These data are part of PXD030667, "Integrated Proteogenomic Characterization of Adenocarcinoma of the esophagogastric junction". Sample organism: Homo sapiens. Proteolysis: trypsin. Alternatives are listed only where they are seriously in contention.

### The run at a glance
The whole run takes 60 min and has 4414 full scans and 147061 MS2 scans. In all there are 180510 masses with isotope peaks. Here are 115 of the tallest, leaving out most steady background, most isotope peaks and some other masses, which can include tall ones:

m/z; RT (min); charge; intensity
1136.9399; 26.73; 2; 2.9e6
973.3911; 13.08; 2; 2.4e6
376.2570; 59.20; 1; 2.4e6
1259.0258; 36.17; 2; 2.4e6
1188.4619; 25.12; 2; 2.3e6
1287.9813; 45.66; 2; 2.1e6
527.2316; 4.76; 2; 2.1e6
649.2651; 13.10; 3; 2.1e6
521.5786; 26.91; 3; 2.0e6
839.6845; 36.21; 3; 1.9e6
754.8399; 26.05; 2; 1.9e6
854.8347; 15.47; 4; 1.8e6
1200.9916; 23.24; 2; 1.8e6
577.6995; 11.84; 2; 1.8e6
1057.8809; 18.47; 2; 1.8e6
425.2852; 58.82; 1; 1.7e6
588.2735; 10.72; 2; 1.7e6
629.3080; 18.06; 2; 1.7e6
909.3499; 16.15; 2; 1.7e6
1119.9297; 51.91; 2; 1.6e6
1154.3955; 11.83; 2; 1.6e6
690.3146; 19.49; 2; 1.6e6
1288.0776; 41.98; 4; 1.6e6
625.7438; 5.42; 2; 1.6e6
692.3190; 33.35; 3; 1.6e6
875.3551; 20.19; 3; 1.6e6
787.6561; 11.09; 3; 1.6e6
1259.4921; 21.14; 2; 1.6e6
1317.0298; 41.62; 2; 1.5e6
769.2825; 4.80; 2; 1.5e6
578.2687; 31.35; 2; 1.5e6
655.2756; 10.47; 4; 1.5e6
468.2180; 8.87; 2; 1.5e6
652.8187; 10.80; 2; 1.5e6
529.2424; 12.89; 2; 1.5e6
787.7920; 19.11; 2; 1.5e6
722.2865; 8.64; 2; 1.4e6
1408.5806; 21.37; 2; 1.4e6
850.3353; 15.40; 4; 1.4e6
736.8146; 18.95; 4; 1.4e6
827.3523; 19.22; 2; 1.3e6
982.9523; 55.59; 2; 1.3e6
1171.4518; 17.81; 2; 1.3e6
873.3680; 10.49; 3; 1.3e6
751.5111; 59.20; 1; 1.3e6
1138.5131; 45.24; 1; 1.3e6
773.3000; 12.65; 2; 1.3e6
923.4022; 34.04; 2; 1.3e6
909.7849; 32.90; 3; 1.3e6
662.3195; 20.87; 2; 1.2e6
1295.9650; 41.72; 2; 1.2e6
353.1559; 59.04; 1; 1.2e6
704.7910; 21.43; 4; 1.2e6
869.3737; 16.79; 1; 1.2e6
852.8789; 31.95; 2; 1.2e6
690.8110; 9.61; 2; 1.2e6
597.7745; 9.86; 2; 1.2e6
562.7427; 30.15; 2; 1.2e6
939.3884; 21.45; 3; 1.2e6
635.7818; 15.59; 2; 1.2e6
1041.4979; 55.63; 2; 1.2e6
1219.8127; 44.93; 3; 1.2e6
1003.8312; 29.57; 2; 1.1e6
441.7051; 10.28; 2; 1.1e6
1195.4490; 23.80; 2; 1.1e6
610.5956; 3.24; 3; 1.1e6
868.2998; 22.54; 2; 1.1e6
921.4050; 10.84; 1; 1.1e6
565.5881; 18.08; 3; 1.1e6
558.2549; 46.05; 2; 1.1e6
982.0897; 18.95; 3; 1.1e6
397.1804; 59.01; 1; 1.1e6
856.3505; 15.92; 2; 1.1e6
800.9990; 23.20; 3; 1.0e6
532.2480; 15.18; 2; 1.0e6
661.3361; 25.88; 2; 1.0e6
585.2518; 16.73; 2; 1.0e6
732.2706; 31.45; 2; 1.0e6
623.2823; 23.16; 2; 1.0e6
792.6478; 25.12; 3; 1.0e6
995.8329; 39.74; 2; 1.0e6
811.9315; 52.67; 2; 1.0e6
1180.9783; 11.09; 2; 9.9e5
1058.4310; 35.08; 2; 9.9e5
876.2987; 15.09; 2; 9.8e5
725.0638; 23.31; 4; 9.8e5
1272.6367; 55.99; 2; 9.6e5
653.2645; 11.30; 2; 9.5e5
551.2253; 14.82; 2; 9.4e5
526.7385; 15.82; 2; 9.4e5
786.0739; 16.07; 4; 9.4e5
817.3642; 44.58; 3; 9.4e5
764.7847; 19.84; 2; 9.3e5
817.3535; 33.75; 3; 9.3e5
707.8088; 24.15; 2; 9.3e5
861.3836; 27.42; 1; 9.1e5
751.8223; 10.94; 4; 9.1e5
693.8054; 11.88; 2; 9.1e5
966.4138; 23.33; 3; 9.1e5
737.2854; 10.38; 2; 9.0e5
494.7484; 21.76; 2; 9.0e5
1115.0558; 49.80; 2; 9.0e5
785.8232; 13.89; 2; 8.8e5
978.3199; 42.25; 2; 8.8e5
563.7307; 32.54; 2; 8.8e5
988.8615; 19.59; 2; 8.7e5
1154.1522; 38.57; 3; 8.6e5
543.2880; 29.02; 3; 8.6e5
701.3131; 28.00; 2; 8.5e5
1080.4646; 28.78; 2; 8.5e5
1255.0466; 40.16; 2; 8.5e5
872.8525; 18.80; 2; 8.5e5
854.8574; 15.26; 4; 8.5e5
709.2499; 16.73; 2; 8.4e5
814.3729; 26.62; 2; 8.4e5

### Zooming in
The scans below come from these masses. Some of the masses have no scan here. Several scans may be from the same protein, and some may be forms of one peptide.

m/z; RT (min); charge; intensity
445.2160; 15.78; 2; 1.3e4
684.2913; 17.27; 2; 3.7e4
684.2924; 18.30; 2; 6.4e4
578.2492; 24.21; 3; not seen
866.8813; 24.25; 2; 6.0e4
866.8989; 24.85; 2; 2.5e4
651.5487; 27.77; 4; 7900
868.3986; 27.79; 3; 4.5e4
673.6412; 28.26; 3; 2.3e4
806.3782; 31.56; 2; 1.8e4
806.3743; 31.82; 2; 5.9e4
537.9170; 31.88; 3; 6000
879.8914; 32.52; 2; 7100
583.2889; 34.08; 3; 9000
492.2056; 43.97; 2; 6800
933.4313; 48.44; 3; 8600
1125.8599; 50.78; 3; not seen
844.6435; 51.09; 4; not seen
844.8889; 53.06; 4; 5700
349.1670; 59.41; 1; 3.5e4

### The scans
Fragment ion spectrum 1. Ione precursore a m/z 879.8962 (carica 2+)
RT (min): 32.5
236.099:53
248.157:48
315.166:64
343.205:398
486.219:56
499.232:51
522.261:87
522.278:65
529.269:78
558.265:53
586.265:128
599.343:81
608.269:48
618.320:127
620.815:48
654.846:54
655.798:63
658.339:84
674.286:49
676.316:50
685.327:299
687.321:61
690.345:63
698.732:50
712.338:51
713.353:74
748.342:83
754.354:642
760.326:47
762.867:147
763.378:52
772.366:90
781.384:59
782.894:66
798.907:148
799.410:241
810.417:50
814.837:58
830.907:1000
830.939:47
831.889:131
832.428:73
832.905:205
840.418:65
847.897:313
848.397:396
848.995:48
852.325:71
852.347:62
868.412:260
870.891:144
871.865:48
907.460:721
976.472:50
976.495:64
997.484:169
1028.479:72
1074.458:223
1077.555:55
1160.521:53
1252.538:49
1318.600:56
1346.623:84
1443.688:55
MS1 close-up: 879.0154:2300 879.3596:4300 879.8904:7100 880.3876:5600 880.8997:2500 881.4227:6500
Ion assignments: y3 (343.205); y5 (529.269); y7 (713.353); y8 (810.417); y9 (907.460); y10 (1074.458); y12 2+ (655.798); y13 2+ (712.338); y14 2+ (762.867); b5 (586.265); b6 (685.327); b7 (852.325); y10-H3PO4 (976.495); b7-H3PO4 (754.354); b13-H3PO4 (1318.600); a5 (558.265); precursor-H3PO4 2+ (830.907); precursor-CH4SO 2+ (847.897); precursor-H2O 2+ (870.891); precursor-CH4SO 2+ iso1 (848.397)
Proposed sequence: M(ox)STLHVS(ph)PPPSADPAR [near certain, 99%]
Protein: PDZ and LIM domain protein 4 (PDLIM4, P50479)

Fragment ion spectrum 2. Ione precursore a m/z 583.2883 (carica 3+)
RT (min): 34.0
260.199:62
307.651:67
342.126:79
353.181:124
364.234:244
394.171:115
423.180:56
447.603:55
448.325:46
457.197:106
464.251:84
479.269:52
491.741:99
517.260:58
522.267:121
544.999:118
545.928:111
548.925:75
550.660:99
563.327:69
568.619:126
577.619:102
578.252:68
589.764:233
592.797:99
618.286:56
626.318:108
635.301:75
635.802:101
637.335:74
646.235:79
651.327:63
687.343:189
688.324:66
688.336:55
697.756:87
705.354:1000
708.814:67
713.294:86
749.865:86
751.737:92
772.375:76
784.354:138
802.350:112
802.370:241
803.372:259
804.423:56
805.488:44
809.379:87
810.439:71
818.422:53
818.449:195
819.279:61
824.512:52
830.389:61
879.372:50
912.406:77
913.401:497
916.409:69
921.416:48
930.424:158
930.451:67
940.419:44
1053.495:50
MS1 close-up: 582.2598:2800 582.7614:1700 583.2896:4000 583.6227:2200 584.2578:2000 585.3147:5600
Ion assignments: y4 (464.251); y7 (687.343); y8 (802.370); y9 (930.424); y10 2+ (522.267); y12 2+ (635.301); b3 (364.234); b4 (479.269); b6 (705.354); b6 2+ (353.181); b7 (818.449); y8-H2O (784.354); y9-H2O (912.406); y9-NH3 (913.401); y9-NH3 2+ (457.197); y15-NH3 2+ (809.379); precursor-NH3 3+ (577.619); y12 2+ iso1 (635.802)
Proposed sequence: IHIDPEIQDGS(-h2o)PTTSR [long shot, 25%]; alternatively IHIDPEIQDGSPTTS(-h2o)R [long shot, 10%]; alternatively none of these [likely, 65%]
The site of the modification is ambiguous.
Protein: PDZ and LIM domain protein 4 (PDLIM4, P50479), if the peptide is right

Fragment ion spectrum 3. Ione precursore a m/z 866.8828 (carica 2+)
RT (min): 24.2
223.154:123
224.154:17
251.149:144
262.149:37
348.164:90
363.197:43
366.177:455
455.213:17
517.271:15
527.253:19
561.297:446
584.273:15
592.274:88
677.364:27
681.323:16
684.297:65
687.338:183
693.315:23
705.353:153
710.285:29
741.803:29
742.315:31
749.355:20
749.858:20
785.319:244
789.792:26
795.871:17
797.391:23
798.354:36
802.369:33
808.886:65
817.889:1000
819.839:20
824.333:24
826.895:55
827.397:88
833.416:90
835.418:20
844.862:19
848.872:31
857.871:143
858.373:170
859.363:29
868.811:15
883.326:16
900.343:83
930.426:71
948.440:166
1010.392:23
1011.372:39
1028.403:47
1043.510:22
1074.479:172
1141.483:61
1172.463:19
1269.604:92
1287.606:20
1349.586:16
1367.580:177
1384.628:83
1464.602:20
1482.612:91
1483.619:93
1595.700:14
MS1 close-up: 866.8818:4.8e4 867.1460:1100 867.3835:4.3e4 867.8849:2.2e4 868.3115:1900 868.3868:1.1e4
Ion assignments: y2 (262.149); y3 (363.197); y5 (561.297); y7 (785.319); y8 (900.343); y9 (1028.403); y10 (1141.483); y12 (1367.580); y12 2+ (684.297); y13 (1482.612); y13 2+ (741.803); y14 (1595.700); y14 2+ (798.354); b2 (251.149); b3 (366.177); b5 (592.274); b6 (705.353); b7 (833.416); b8 (948.440); b10 (1172.463); y6-H2O (710.285); y8-H3PO4 (802.369); y8-NH3 (883.326); y9-H2O (1010.392); y9-NH3 (1011.372); y10-H3PO4 (1043.510); y12-H3PO4 (1269.604); y12-H2O (1349.586); y13-H3PO4 (1384.628); y13-H2O (1464.602); y14-H3PO4 2+ (749.355); b3-H2O (348.164); b6-H2O (687.338); b8-H2O (930.426); b10-H3PO4 (1074.479); a2 (223.154); a6 (677.364); precursor-H3PO4 2+ (817.889); precursor-H2O 2+ (857.871); precursor-NH3 2+ (858.373); internal IDPE (455.213); y14-H3PO4 2+ iso1 (749.858); y13 iso1 (1483.619)
Proposed sequence: HIDPEIQDGS(ph)PTTSR [near certain, 99%]
Protein: PDZ and LIM domain protein 4 (PDLIM4, P50479)

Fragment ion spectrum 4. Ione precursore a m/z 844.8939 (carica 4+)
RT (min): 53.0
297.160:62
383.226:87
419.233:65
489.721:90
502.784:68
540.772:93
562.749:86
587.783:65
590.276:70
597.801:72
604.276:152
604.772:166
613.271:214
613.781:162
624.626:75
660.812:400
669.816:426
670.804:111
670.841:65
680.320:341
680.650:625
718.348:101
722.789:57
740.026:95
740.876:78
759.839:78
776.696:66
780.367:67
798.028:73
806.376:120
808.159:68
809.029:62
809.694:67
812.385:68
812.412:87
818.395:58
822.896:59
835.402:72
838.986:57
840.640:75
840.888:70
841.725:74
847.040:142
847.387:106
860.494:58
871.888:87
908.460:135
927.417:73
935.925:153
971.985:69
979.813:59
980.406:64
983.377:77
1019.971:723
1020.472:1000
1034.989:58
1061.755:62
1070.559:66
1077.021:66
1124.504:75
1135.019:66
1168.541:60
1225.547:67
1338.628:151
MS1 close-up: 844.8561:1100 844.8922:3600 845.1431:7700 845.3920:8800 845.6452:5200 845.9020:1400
Ion assignments: -
Proposed sequence: unassigned

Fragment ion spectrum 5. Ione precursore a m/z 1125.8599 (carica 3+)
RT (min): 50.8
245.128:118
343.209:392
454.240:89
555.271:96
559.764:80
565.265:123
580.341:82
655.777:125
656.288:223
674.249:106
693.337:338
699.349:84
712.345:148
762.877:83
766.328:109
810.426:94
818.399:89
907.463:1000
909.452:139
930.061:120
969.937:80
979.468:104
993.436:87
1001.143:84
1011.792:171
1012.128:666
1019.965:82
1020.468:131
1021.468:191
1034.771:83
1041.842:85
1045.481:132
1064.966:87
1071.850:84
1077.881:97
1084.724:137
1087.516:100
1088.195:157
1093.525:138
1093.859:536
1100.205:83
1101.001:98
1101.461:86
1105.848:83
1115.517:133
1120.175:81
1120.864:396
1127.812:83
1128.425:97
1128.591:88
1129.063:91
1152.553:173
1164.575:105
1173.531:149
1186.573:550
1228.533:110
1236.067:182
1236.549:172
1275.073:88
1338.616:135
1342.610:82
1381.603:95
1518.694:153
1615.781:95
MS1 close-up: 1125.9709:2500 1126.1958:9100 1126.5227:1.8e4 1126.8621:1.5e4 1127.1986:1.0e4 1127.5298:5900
Compared with scan 1, this peptide measures about 1616.78 Da heavier. Recurring here: scan 1's y3, y8, y9, y13 2+ and y14 2+.
Ion assignments: y3 (343.209); y8 (810.426); y9 (907.463); y9 2+ (454.240); y11 (1173.531); y13 2+ (712.345); y14 2+ (762.877); y19 2+ (1019.965); y26 2+ (1342.610); b2 (245.128); b8-H2O (818.399); b16-H2O (1615.781); b21-NH3 2+ (1093.525); b24-NH3 2+ (1275.073); precursor-NH3 3+ (1120.175); internal PPPSAD (565.265); y19 2+ iso1 (1020.468)
Proposed sequence: FPVPHNGSSEATLPAQMSTLHVS(ph)PPPSADPAR [very likely, 90%]
Protein: PDZ and LIM domain protein 4 (PDLIM4, P50479)

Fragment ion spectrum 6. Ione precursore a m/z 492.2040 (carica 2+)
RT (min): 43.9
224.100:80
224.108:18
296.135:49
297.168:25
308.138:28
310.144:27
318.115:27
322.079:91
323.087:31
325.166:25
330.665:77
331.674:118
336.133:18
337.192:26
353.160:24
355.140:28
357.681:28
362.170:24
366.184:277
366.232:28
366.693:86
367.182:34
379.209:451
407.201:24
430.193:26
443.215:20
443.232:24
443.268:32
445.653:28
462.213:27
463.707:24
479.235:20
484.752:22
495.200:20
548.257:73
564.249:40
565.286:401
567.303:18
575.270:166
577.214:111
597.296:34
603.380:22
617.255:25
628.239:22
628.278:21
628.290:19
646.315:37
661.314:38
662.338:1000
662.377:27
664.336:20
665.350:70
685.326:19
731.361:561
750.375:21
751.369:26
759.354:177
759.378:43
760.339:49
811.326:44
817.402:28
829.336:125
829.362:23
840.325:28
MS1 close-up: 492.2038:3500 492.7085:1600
Ion assignments: y3 (379.209); y4 (565.286); y5 (662.338); y5 2+ (331.674); y6 (829.336); b3 (322.079); y4-NH3 (548.257); y6-H3PO4 (731.361); y6-H2O (811.326); y6-H3PO4 2+ (366.184); b3-H3PO4 (224.100); b6-H3PO4 (564.249)
Proposed sequence: GPS(ph)PWGFR [very likely, 95%]
Protein: PDZ and LIM domain protein 4 (PDLIM4, P50479)

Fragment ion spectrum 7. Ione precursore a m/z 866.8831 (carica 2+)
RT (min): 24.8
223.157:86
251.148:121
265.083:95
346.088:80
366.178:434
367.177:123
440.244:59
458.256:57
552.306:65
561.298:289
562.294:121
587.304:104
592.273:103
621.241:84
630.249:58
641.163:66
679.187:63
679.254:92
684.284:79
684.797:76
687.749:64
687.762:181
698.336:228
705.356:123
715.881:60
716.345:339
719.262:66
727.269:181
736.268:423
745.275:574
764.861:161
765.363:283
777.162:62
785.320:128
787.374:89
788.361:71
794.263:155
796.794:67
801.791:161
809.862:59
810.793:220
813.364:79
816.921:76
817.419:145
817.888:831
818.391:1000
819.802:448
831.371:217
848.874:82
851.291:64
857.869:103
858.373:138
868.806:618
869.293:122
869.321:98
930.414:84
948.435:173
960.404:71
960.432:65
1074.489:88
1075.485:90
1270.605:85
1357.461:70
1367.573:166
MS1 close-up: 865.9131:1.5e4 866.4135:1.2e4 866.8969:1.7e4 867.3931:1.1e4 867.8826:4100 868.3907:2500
Same precursor as scan 3. The peaks in common include scan 3's b3, b5, b6, b8, y5, y7, y12 and y12 2+.
Ion assignments: y5 (561.298); y7 (785.320); y12 (1367.573); y12 2+ (684.284); b2 (251.148); b3 (366.178); b5 (592.273); b6 (705.356); b8 (948.435); b8-H2O (930.414); b10-H3PO4 (1074.489); a2 (223.157); precursor-H3PO4 2+ (817.888); precursor-H2O 2+ (857.869); precursor-NH3 2+ (858.373); precursor-H3PO4 2+ iso1 (818.391); b10-H3PO4 iso1 (1075.485)
Proposed sequence: HIDPEIQDGS(ph)PTTSR [toss-up, 55%]; alternatively none of these [toss-up, 45%]
Protein: PDZ and LIM domain protein 4 (PDLIM4, P50479), if the peptide is right

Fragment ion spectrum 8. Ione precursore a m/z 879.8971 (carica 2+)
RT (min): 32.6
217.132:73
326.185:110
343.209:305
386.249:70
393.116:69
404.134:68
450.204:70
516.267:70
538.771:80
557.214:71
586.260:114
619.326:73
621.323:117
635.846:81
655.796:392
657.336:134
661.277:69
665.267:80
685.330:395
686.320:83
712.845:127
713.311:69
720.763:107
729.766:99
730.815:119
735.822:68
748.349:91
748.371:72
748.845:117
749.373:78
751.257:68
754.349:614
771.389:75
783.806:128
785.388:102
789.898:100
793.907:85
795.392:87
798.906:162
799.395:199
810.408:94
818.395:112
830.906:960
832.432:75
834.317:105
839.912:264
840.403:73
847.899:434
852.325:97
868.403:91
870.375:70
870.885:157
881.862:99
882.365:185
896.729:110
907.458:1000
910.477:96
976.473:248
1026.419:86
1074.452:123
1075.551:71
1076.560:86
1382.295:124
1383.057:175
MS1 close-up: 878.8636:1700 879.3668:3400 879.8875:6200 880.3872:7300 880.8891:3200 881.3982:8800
Same precursor as scan 1 and at about the same time. Recurring here: scan 1's b5, b6, b7, y3, y8, y9, y10 and y12 2+.
Ion assignments: y3 (343.209); y8 (810.408); y9 (907.458); y10 (1074.452); y12 2+ (655.796); b5 (586.260); b6 (685.330); b7 (852.325); y3-NH3 (326.185); y10-H3PO4 (976.473); y11-H3PO4 (1075.551); b7-H3PO4 (754.349); b7-H2O (834.317); a6 (657.336); precursor-H3PO4 2+ (830.906); precursor-CH4SO 2+ (847.899); precursor-H2O 2+ (870.885); y11-H3PO4 iso1 (1076.560)
Proposed sequence: M(ox)STLHVS(ph)PPPSADPAR [very likely, 85%]; alternatively none of these [long shot, 15%]
Protein: PDZ and LIM domain protein 4 (PDLIM4, P50479)

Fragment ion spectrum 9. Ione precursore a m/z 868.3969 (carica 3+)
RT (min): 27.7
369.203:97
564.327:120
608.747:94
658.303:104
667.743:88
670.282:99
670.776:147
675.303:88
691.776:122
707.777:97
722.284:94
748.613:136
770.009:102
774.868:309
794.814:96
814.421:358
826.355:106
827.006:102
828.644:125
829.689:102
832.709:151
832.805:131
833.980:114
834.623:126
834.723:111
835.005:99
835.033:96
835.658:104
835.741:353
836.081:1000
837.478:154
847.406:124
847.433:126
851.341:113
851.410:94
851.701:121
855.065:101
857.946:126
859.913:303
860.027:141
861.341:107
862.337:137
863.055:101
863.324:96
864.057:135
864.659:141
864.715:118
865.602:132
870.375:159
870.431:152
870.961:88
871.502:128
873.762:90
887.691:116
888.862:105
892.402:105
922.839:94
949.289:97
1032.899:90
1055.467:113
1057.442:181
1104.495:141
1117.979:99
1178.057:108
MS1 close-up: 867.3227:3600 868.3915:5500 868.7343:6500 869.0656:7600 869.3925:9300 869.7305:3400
Ion assignments: y7 (814.421); y14 2+ (774.868); b11 (1055.467); b22 2+ (1117.979); precursor-H3PO4 3+ (835.741); precursor-H3PO4 3+ iso1 (836.081)
Proposed sequence: RPSGTGTGPEDGRPSLGS(ph)PYGQPPR [toss-up, 55%]; alternatively none of these [toss-up, 45%]
Protein: PDZ and LIM domain protein 4 (PDLIM4, P50479), if the peptide is right

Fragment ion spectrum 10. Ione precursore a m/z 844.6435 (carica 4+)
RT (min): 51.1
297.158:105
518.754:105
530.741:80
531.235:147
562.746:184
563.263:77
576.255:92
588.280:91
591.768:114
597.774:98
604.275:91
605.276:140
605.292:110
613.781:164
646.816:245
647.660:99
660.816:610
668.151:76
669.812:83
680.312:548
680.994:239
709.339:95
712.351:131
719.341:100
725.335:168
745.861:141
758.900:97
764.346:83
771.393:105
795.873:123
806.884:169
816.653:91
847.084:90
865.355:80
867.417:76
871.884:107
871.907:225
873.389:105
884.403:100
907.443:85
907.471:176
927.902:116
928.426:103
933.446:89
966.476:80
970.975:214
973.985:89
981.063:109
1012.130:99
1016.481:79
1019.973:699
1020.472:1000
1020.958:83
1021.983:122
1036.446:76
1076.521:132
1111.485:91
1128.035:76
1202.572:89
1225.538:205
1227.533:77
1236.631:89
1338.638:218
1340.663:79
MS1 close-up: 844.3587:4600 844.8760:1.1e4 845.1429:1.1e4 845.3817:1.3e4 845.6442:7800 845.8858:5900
Same neutral mass as scan 5, in a different charge state and at about the same time. Recurring here: scan 5's y9, y13 2+ and y19 2+.
Ion assignments: y9 (907.471); y13 2+ (712.351); y16 2+ (871.907); y19 2+ (1019.973); y19 3+ (680.312); y20 2+ (1076.521); y27 3+ (933.446); y19-H3PO4 2+ (970.975); b12-NH3 2+ (604.275); b13-NH3 2+ (660.816); b14-NH3 2+ (709.339); internal PAQ (297.158); y19 2+ iso1 (1020.472)
Proposed sequence: FPVPHNGSSEATLPAQMSTLHVS(ph)PPPSADPAR [toss-up, 55%]; alternatively none of these [toss-up, 45%]
Protein: PDZ and LIM domain protein 4 (PDLIM4, P50479), if the peptide is right

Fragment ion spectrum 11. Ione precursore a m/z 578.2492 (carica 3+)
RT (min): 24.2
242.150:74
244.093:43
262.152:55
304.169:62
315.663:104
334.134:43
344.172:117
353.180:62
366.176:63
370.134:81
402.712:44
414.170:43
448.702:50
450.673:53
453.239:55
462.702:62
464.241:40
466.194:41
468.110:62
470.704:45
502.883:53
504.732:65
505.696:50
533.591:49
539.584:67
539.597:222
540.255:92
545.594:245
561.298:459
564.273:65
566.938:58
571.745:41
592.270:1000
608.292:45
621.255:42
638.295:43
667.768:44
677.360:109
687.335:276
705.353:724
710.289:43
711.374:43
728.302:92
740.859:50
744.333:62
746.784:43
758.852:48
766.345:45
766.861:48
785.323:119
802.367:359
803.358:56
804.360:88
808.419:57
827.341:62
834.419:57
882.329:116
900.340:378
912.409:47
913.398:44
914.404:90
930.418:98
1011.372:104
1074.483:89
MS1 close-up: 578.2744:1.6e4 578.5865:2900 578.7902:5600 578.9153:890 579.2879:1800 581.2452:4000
Same neutral mass as scan 3, at another charge and at about the same time. The peaks in common include scan 3's b3, b5, b6, y2, y5, y7 and y8.
Ion assignments: y2 (262.152); y4 (464.241); y5 (561.298); y6 (728.302); y7 (785.323); y8 (900.340); y8 2+ (450.673); b3 (366.176); b5 (592.270); b6 (705.353); b6 2+ (353.180); y6-H2O (710.289); y6-H3PO4 2+ (315.663); y8-H3PO4 (802.367); y8-H2O (882.329); y9-NH3 (1011.372); y9-H2O 2+ (505.696); b6-H2O (687.335); b6-H2O 2+ (344.172); b8-H2O (930.418); b10-H3PO4 (1074.483); a5 (564.273); a6 (677.360); precursor-H3PO4 3+ (545.594); internal IQ (242.150); internal QD (244.093); internal QDGS(ph) (468.110)
Proposed sequence: HIDPEIQDGS(ph)PTTSR [near certain, 99%]
Protein: PDZ and LIM domain protein 4 (PDLIM4, P50479)

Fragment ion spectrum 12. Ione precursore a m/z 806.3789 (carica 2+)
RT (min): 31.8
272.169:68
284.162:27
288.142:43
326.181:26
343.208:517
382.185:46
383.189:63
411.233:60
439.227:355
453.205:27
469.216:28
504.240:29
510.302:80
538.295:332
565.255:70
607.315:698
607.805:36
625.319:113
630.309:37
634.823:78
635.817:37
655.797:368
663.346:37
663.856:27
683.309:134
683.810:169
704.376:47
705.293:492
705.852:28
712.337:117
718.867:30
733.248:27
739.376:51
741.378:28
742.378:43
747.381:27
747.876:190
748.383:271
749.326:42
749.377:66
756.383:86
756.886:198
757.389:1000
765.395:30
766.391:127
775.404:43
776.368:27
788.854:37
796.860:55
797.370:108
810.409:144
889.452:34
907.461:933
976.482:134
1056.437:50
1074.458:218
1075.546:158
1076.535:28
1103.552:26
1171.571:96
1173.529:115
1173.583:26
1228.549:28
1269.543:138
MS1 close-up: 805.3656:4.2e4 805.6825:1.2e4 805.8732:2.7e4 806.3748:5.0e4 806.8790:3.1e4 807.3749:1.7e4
Compared with scan 5, the neutral mass is about 1763.81 Da lighter. The peaks in common include scan 5's y3, y8, y9, y11 and y13 2+.
Ion assignments: y3 (343.208); y8 (810.409); y9 (907.461); y10 (1074.458); y11 (1173.529); y12 2+ (655.797); y13 2+ (712.337); b4 (439.227); b5 (538.295); b6 (705.293); b12 (1269.543); b13 2+ (683.810); y3-NH3 (326.181); y9-H2O (889.452); y10-H3PO4 (976.482); y10-H2O (1056.437); y11-H3PO4 (1075.546); y13-H3PO4 2+ (663.346); b3-H2O (284.162); b6-H3PO4 (607.315); b7-H3PO4 (704.376); b12-H3PO4 (1171.571); a4 (411.233); a5 (510.302); precursor-H3PO4 2+ (757.389); precursor-H2O 2+ (797.370)
Proposed sequence: STLHVS(ph)PPPSADPAR [near certain, 99%]
Protein: PDZ and LIM domain protein 4 (PDLIM4, P50479)

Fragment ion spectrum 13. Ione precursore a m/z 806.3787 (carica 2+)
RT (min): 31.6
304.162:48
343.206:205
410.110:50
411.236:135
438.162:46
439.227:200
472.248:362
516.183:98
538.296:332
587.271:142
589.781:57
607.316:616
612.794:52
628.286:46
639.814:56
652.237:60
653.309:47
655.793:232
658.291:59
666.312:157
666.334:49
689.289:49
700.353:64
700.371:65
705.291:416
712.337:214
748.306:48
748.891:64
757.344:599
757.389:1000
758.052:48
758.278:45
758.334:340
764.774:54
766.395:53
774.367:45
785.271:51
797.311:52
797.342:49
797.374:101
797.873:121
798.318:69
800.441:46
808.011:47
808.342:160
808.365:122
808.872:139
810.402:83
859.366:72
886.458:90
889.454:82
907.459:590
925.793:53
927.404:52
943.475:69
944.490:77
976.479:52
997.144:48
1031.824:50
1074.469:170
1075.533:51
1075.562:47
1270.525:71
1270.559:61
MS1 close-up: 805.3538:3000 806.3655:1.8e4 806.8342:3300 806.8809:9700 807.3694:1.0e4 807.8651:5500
Same precursor as scan 12 and at about the same time. The peaks in common include scan 12's b4, b5, b6, y3, y8, y9, y12 2+ and y13 2+.
Ion assignments: y3 (343.206); y8 (810.402); y9 (907.459); y11 2+ (587.271); y12 2+ (655.793); y13 2+ (712.337); b4 (439.227); b5 (538.296); b6 (705.291); y9-H2O (889.454); y10-H3PO4 (976.479); b6-H3PO4 (607.316); a4 (411.236); precursor-H3PO4 2+ (757.389); precursor-H2O 2+ (797.374); precursor-H2O 2+ iso1 (797.873)
Proposed sequence: STLHVS(ph)PPPSADPAR [near certain, 99%]
Protein: PDZ and LIM domain protein 4 (PDLIM4, P50479)

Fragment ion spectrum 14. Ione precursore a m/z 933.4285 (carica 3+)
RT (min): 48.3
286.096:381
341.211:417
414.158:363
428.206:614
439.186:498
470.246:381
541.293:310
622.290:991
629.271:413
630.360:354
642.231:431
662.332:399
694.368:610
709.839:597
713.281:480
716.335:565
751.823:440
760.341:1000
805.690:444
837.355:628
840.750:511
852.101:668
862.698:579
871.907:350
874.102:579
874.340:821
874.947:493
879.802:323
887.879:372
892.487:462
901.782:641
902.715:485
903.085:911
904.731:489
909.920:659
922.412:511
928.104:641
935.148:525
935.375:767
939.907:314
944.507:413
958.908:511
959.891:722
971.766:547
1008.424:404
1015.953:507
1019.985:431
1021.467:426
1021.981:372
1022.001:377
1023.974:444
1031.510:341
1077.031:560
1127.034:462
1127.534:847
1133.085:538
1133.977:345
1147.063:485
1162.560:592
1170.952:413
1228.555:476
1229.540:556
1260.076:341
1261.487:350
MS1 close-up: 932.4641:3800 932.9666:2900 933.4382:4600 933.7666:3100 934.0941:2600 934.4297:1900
Ion assignments: -
Proposed sequence: unknown

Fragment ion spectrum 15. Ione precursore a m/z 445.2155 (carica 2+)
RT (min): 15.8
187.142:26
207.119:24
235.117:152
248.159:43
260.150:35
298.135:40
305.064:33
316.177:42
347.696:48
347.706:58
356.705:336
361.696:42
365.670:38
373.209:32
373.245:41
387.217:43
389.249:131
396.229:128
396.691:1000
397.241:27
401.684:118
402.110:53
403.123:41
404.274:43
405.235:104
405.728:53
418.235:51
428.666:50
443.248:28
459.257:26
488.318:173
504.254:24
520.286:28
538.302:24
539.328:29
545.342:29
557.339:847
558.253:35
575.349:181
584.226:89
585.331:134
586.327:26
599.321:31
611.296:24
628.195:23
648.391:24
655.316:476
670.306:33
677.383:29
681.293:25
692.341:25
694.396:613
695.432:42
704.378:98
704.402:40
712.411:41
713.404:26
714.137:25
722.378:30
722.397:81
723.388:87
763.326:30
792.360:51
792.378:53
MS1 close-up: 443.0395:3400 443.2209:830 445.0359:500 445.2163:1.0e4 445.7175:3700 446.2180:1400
Ion assignments: y3 (389.249); y4 (488.318); y5 (655.316); y6 (792.378); y6 2+ (396.691); b2 (235.117); y5-H3PO4 (557.339); y6-H3PO4 (694.396); y6-H3PO4 2+ (347.706); b5-H3PO4 (504.254); b5-H2O (584.226); precursor-H3PO4 2+ (396.229); internal HS(ph) (305.064)
Proposed sequence: PHS(ph)VTLR [near certain, 99%]
Protein: PDZ and LIM domain protein 4 (PDLIM4, P50479)

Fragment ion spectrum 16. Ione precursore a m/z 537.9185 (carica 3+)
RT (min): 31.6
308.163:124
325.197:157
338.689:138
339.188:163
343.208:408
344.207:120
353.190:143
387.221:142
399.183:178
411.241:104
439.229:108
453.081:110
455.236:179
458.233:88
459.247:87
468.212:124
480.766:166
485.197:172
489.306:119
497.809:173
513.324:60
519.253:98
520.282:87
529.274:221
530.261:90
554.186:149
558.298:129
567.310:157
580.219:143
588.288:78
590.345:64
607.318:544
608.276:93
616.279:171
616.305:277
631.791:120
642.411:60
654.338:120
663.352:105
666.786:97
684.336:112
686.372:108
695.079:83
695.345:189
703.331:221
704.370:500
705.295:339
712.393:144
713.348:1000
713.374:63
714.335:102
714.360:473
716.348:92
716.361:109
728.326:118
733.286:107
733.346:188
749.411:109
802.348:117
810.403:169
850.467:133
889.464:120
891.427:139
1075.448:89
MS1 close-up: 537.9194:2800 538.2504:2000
Same neutral mass as scan 13, at another charge and at about the same time. Shared peaks include scan 13's b4, b6, y3 and y8.
Ion assignments: y3 (343.208); y4 (458.233); y5 (529.274); y6 (616.305); y7 (713.348); y8 (810.403); b4 (439.229); b6 (705.295); b7 (802.348); y3-H2O (325.197); y7-H2O (695.345); y9-H2O (889.464); y13-H3PO4 2+ (663.352); y13-H2O 2+ (703.331); b5-H2O (520.282); b6-H3PO4 (607.318); b7-H3PO4 (704.370)
Proposed sequence: STLHVS(ph)PPPSADPAR [very likely, 95%]
Protein: PDZ and LIM domain protein 4 (PDLIM4, P50479)

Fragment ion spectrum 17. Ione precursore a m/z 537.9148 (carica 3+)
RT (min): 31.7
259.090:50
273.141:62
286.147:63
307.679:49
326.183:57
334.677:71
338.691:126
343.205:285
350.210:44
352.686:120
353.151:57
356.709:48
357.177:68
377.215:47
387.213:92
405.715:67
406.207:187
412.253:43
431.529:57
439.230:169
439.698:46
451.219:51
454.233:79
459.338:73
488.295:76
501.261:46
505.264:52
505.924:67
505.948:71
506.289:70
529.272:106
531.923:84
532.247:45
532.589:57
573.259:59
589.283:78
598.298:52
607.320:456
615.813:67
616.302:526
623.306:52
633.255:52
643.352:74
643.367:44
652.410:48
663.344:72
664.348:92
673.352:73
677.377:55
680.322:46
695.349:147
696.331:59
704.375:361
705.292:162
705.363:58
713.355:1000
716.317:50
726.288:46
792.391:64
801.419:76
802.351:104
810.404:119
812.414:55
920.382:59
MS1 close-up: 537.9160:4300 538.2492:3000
Same precursor as scan 16 and at about the same time. Recurring here: that scan's b4, b6, b7, y3, y5, y6, y7 and y8.
Ion assignments: y3 (343.205); y5 (529.272); y6 (616.302); y7 (713.355); y7 2+ (357.177); y8 (810.404); y9 2+ (454.233); b4 (439.230); b6 (705.292); b6 2+ (353.151); b7 (802.351); y3-NH3 (326.183); y6-H2O (598.298); y7-H2O (695.349); y7-NH3 (696.331); y8-H2O (792.391); y13-H3PO4 2+ (663.344); b6-H3PO4 (607.320); b7-H3PO4 (704.375); b7-H3PO4 2+ (352.686); b8-H3PO4 (801.419); precursor-H3PO4 3+ (505.264); precursor-H2O 3+ (531.923); precursor-NH3 3+ (532.247)
Proposed sequence: STLHVS(ph)PPPSADPAR [very likely, 85%]; alternatively S(ph)TLHVSPPPSADPAR [long shot, 10%]
The site of the modification is ambiguous.
Protein: PDZ and LIM domain protein 4 (PDLIM4, P50479)

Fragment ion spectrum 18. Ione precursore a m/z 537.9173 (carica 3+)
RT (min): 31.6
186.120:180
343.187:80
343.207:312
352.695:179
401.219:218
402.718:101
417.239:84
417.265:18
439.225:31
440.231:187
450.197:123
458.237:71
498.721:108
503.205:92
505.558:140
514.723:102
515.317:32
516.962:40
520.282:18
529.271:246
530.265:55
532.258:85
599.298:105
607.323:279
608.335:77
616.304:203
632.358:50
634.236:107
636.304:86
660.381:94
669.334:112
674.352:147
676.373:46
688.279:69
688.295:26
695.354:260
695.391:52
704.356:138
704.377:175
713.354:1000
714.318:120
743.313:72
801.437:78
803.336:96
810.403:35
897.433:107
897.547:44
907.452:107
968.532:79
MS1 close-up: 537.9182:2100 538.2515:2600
Same precursor as scan 16 and at about the same time. Shared peaks include scan 16's b4, y3, y4, y5, y6, y7 and y8.
Ion assignments: y3 (343.207); y4 (458.237); y5 (529.271); y6 (616.304); y7 (713.354); y8 (810.403); y9 (907.452); b4 (439.225); b8 2+ (450.197); b9 2+ (498.721); y4-H2O (440.231); y7-H2O (695.354); b5-H2O (520.282); b6-H3PO4 (607.323); b7-H3PO4 (704.377); b7-H3PO4 2+ (352.695); b8-H3PO4 (801.437); b8-H3PO4 2+ (401.219)
Proposed sequence: STLHVS(ph)PPPSADPAR [very likely, 95%]
Protein: PDZ and LIM domain protein 4 (PDLIM4, P50479)

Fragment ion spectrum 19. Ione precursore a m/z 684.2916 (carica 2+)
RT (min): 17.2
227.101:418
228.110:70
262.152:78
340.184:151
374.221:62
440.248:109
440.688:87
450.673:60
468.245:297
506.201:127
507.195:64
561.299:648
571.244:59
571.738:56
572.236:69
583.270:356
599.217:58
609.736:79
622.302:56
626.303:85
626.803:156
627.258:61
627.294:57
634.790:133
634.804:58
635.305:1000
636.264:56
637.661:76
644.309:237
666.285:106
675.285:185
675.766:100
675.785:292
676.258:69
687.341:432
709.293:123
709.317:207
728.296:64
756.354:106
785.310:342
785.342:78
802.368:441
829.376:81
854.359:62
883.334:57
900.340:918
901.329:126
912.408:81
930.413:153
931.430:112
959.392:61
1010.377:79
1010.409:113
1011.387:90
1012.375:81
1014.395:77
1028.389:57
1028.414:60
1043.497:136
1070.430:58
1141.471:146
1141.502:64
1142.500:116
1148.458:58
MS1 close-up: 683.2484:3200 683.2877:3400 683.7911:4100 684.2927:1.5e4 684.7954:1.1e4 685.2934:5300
Relative to scan 11, the neutral mass is about 365.16 Da lighter. Recurring here: that scan's y2, y5, y6, y7, y8 and y8 2+.
Ion assignments: y2 (262.152); y5 (561.299); y6 (728.296); y7 (785.310); y8 (900.340); y8 2+ (450.673); y9 (1028.414); y10 (1141.502); y10 2+ (571.244); b2 (227.101); b3 (340.184); b4 (468.245); b5 (583.270); y7-H3PO4 (687.341); y8-H3PO4 (802.368); y8-NH3 (883.334); y9-H3PO4 (930.413); y9-H2O (1010.409); y9-NH3 (1011.387); y9-NH3 2+ (506.201); y10-H3PO4 (1043.497); y11-NH3 2+ (627.258); b7-H3PO4 (709.317); a4 (440.248); precursor-H3PO4 2+ (635.305); precursor-H2O 2+ (675.285); precursor-NH3 2+ (675.785)
Proposed sequence: PEIQDGS(ph)PTTSR [near certain, 99%]
Protein: PDZ and LIM domain protein 4 (PDLIM4, P50479)

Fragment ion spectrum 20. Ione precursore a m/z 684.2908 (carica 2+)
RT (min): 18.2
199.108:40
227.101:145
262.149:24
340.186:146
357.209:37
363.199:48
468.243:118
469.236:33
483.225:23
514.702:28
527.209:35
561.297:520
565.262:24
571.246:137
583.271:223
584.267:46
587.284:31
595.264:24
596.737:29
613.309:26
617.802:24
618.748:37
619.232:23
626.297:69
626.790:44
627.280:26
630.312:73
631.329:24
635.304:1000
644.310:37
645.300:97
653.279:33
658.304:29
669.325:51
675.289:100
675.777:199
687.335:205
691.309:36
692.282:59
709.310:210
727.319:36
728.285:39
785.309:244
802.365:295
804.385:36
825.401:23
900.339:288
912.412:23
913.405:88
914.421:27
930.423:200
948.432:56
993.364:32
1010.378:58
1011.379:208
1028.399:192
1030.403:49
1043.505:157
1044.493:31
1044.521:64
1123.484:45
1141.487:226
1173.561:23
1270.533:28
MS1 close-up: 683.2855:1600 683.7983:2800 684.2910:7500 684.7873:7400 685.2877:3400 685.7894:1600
The same precursor as scan 19. Recurring here: scan 19's y2, y5, y6, y7, y8, y9, y10 and y10 2+.
Ion assignments: y2 (262.149); y3 (363.199); y5 (561.297); y6 (728.285); y7 (785.309); y8 (900.339); y9 (1028.399); y9 2+ (514.702); y10 (1141.487); y10 2+ (571.246); y11 (1270.533); b2 (227.101); b3 (340.186); b4 (468.243); b5 (583.271); y6-H3PO4 (630.312); y7-H3PO4 (687.335); y8-H3PO4 (802.365); y9-H3PO4 (930.423); y9-H2O (1010.378); y9-NH3 (1011.379); y10-H3PO4 (1043.505); y10-H2O (1123.484); b5-H2O (565.262); b7-H3PO4 (709.310); a2 (199.108); precursor-H3PO4 2+ (635.304); precursor-H2O 2+ (675.289); precursor-NH3 2+ (675.777)
Proposed sequence: PEIQDGS(ph)PTTSR [near certain, 98%]
Protein: PDZ and LIM domain protein 4 (PDLIM4, P50479)

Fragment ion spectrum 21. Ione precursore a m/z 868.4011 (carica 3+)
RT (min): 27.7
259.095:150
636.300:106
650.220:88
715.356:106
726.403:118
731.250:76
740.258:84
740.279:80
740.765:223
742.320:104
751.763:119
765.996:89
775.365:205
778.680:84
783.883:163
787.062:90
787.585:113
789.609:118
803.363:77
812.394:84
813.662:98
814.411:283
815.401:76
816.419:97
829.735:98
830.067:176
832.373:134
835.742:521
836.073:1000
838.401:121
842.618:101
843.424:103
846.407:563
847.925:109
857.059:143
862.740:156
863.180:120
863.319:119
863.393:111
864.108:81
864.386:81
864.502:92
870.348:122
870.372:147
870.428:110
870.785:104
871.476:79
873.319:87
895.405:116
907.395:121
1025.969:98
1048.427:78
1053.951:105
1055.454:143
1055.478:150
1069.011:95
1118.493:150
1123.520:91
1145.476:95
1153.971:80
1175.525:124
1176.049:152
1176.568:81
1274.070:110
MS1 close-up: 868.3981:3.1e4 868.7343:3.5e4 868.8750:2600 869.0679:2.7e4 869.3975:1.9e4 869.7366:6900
Ion assignments: y7 (814.411); y15 2+ (832.373); y23 2+ (1175.525); b11 (1055.478); b18 2+ (895.405); b21 2+ (1053.951); y16-H3PO4 2+ (847.925); y22-NH3 2+ (1123.520); b18-H3PO4 2+ (846.407); b22-H3PO4 2+ (1069.011); precursor-H3PO4 3+ (835.742); precursor-NH3 3+ (862.740); precursor-H3PO4 3+ iso1 (836.073)
Proposed sequence: RPSGTGTGPEDGRPSLGS(ph)PYGQPPR [very likely, 85%]; alternatively none of these [long shot, 15%]
Protein: PDZ and LIM domain protein 4 (PDLIM4, P50479)

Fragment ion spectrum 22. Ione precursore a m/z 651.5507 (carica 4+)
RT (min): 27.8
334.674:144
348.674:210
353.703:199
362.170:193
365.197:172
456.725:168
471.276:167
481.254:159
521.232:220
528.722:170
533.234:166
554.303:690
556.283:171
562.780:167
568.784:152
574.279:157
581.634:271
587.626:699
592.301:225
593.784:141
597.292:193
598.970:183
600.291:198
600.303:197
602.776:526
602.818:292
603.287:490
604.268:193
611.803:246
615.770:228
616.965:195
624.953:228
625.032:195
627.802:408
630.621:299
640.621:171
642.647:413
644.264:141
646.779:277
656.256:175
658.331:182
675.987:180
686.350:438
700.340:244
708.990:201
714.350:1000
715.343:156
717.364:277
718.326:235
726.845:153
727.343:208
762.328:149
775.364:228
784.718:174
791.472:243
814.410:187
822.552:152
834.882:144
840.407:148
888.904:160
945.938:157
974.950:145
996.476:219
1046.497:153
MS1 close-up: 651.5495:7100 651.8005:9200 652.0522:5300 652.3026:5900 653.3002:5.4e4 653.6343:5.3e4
Ion assignments: y5 (554.303); y6 (717.364); y7 (814.410); y17 3+ (630.621); b6 (556.283); b8 (714.350); b15 2+ (726.845); y6-NH3 (700.340); b5-H2O (481.254); b8-H2O 2+ (348.674); b15-NH3 2+ (718.326); b15 2+ iso1 (727.343)
Proposed sequence: RPSGTGTGPEDGRPSLGS(ph)PYGQPPR [very likely, 85%]; alternatively none of these [long shot, 15%]
Protein: PDZ and LIM domain protein 4 (PDLIM4, P50479)

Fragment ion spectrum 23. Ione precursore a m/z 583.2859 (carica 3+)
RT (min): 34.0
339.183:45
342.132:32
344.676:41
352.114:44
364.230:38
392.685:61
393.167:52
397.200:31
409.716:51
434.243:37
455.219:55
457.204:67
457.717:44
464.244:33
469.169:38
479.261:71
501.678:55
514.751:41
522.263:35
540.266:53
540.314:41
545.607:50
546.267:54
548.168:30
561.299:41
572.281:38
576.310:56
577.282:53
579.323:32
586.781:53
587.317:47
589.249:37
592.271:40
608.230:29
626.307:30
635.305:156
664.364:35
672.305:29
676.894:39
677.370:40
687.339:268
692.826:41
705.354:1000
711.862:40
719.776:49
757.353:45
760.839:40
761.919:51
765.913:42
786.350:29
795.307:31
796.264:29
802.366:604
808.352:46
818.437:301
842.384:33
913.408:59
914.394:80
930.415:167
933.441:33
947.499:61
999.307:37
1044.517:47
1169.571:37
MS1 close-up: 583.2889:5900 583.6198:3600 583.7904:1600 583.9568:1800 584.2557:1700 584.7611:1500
Ion assignments: y4 (464.244); y5 (561.299); y7 (687.339); y8 (802.366); y9 (930.415); y10 2+ (522.263); y11 2+ (586.781); y12 2+ (635.305); y13 2+ (692.826); b3 (364.230); b4 (479.261); b5 (576.310); b6 (705.354); b7 (818.437); b7 2+ (409.716); y8-H2O 2+ (392.685); y9-NH3 (913.408); y9-NH3 2+ (457.204); y12-H2O 2+ (626.307); b11-H2O (1169.571); precursor-H2O 3+ (577.282)
Proposed sequence: IHIDPEIQDGS(-h2o)PTTSR [very likely, 85%]; alternatively none of these [long shot, 15%]
Protein: PDZ and LIM domain protein 4 (PDLIM4, P50479)

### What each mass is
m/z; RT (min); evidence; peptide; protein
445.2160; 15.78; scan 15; PHS(ph)VTLR; PDLIM4
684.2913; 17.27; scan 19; PEIQDGS(ph)PTTSR; PDLIM4
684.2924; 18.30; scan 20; PEIQDGS(ph)PTTSR; PDLIM4
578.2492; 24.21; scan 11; HIDPEIQDGS(ph)PTTSR; PDLIM4
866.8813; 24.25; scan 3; HIDPEIQDGS(ph)PTTSR; PDLIM4
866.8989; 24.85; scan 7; HIDPEIQDGS(ph)PTTSR (uncertain); PDLIM4, if the peptide is right
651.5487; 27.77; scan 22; RPSGTGTGPEDGRPSLGS(ph)PYGQPPR; PDLIM4
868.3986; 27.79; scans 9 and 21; RPSGTGTGPEDGRPSLGS(ph)PYGQPPR; PDLIM4
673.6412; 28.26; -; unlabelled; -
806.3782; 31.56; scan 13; STLHVS(ph)PPPSADPAR; PDLIM4
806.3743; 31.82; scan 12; STLHVS(ph)PPPSADPAR; PDLIM4
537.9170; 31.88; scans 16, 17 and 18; STLHVS(ph)PPPSADPAR; PDLIM4
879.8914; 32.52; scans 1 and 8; M(ox)STLHVS(ph)PPPSADPAR; PDLIM4
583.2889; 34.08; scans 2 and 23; IHIDPEIQDGS(-h2o)PTTSR; PDLIM4
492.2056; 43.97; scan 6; GPS(ph)PWGFR; PDLIM4
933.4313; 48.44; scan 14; unlabelled; -
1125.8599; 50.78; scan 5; FPVPHNGSSEATLPAQMSTLHVS(ph)PPPSADPAR; PDLIM4
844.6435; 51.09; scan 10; FPVPHNGSSEATLPAQMSTLHVS(ph)PPPSADPAR (uncertain); PDLIM4, if the peptide is right
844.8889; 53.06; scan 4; unlabelled; -
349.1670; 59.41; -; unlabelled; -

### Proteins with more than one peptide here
- Scans 1, 3, 5, 6, 8, 11, 12, 13, 15, 16, 17, 18, 19, 20, 21, 22 and 23: 9 peptides of PDZ and LIM domain protein 4 (PDLIM4, P50479). These scans cover residues 2-16 and 102-174 of its 330 residues. Scans 2, 7, 9 and 10 may belong here too.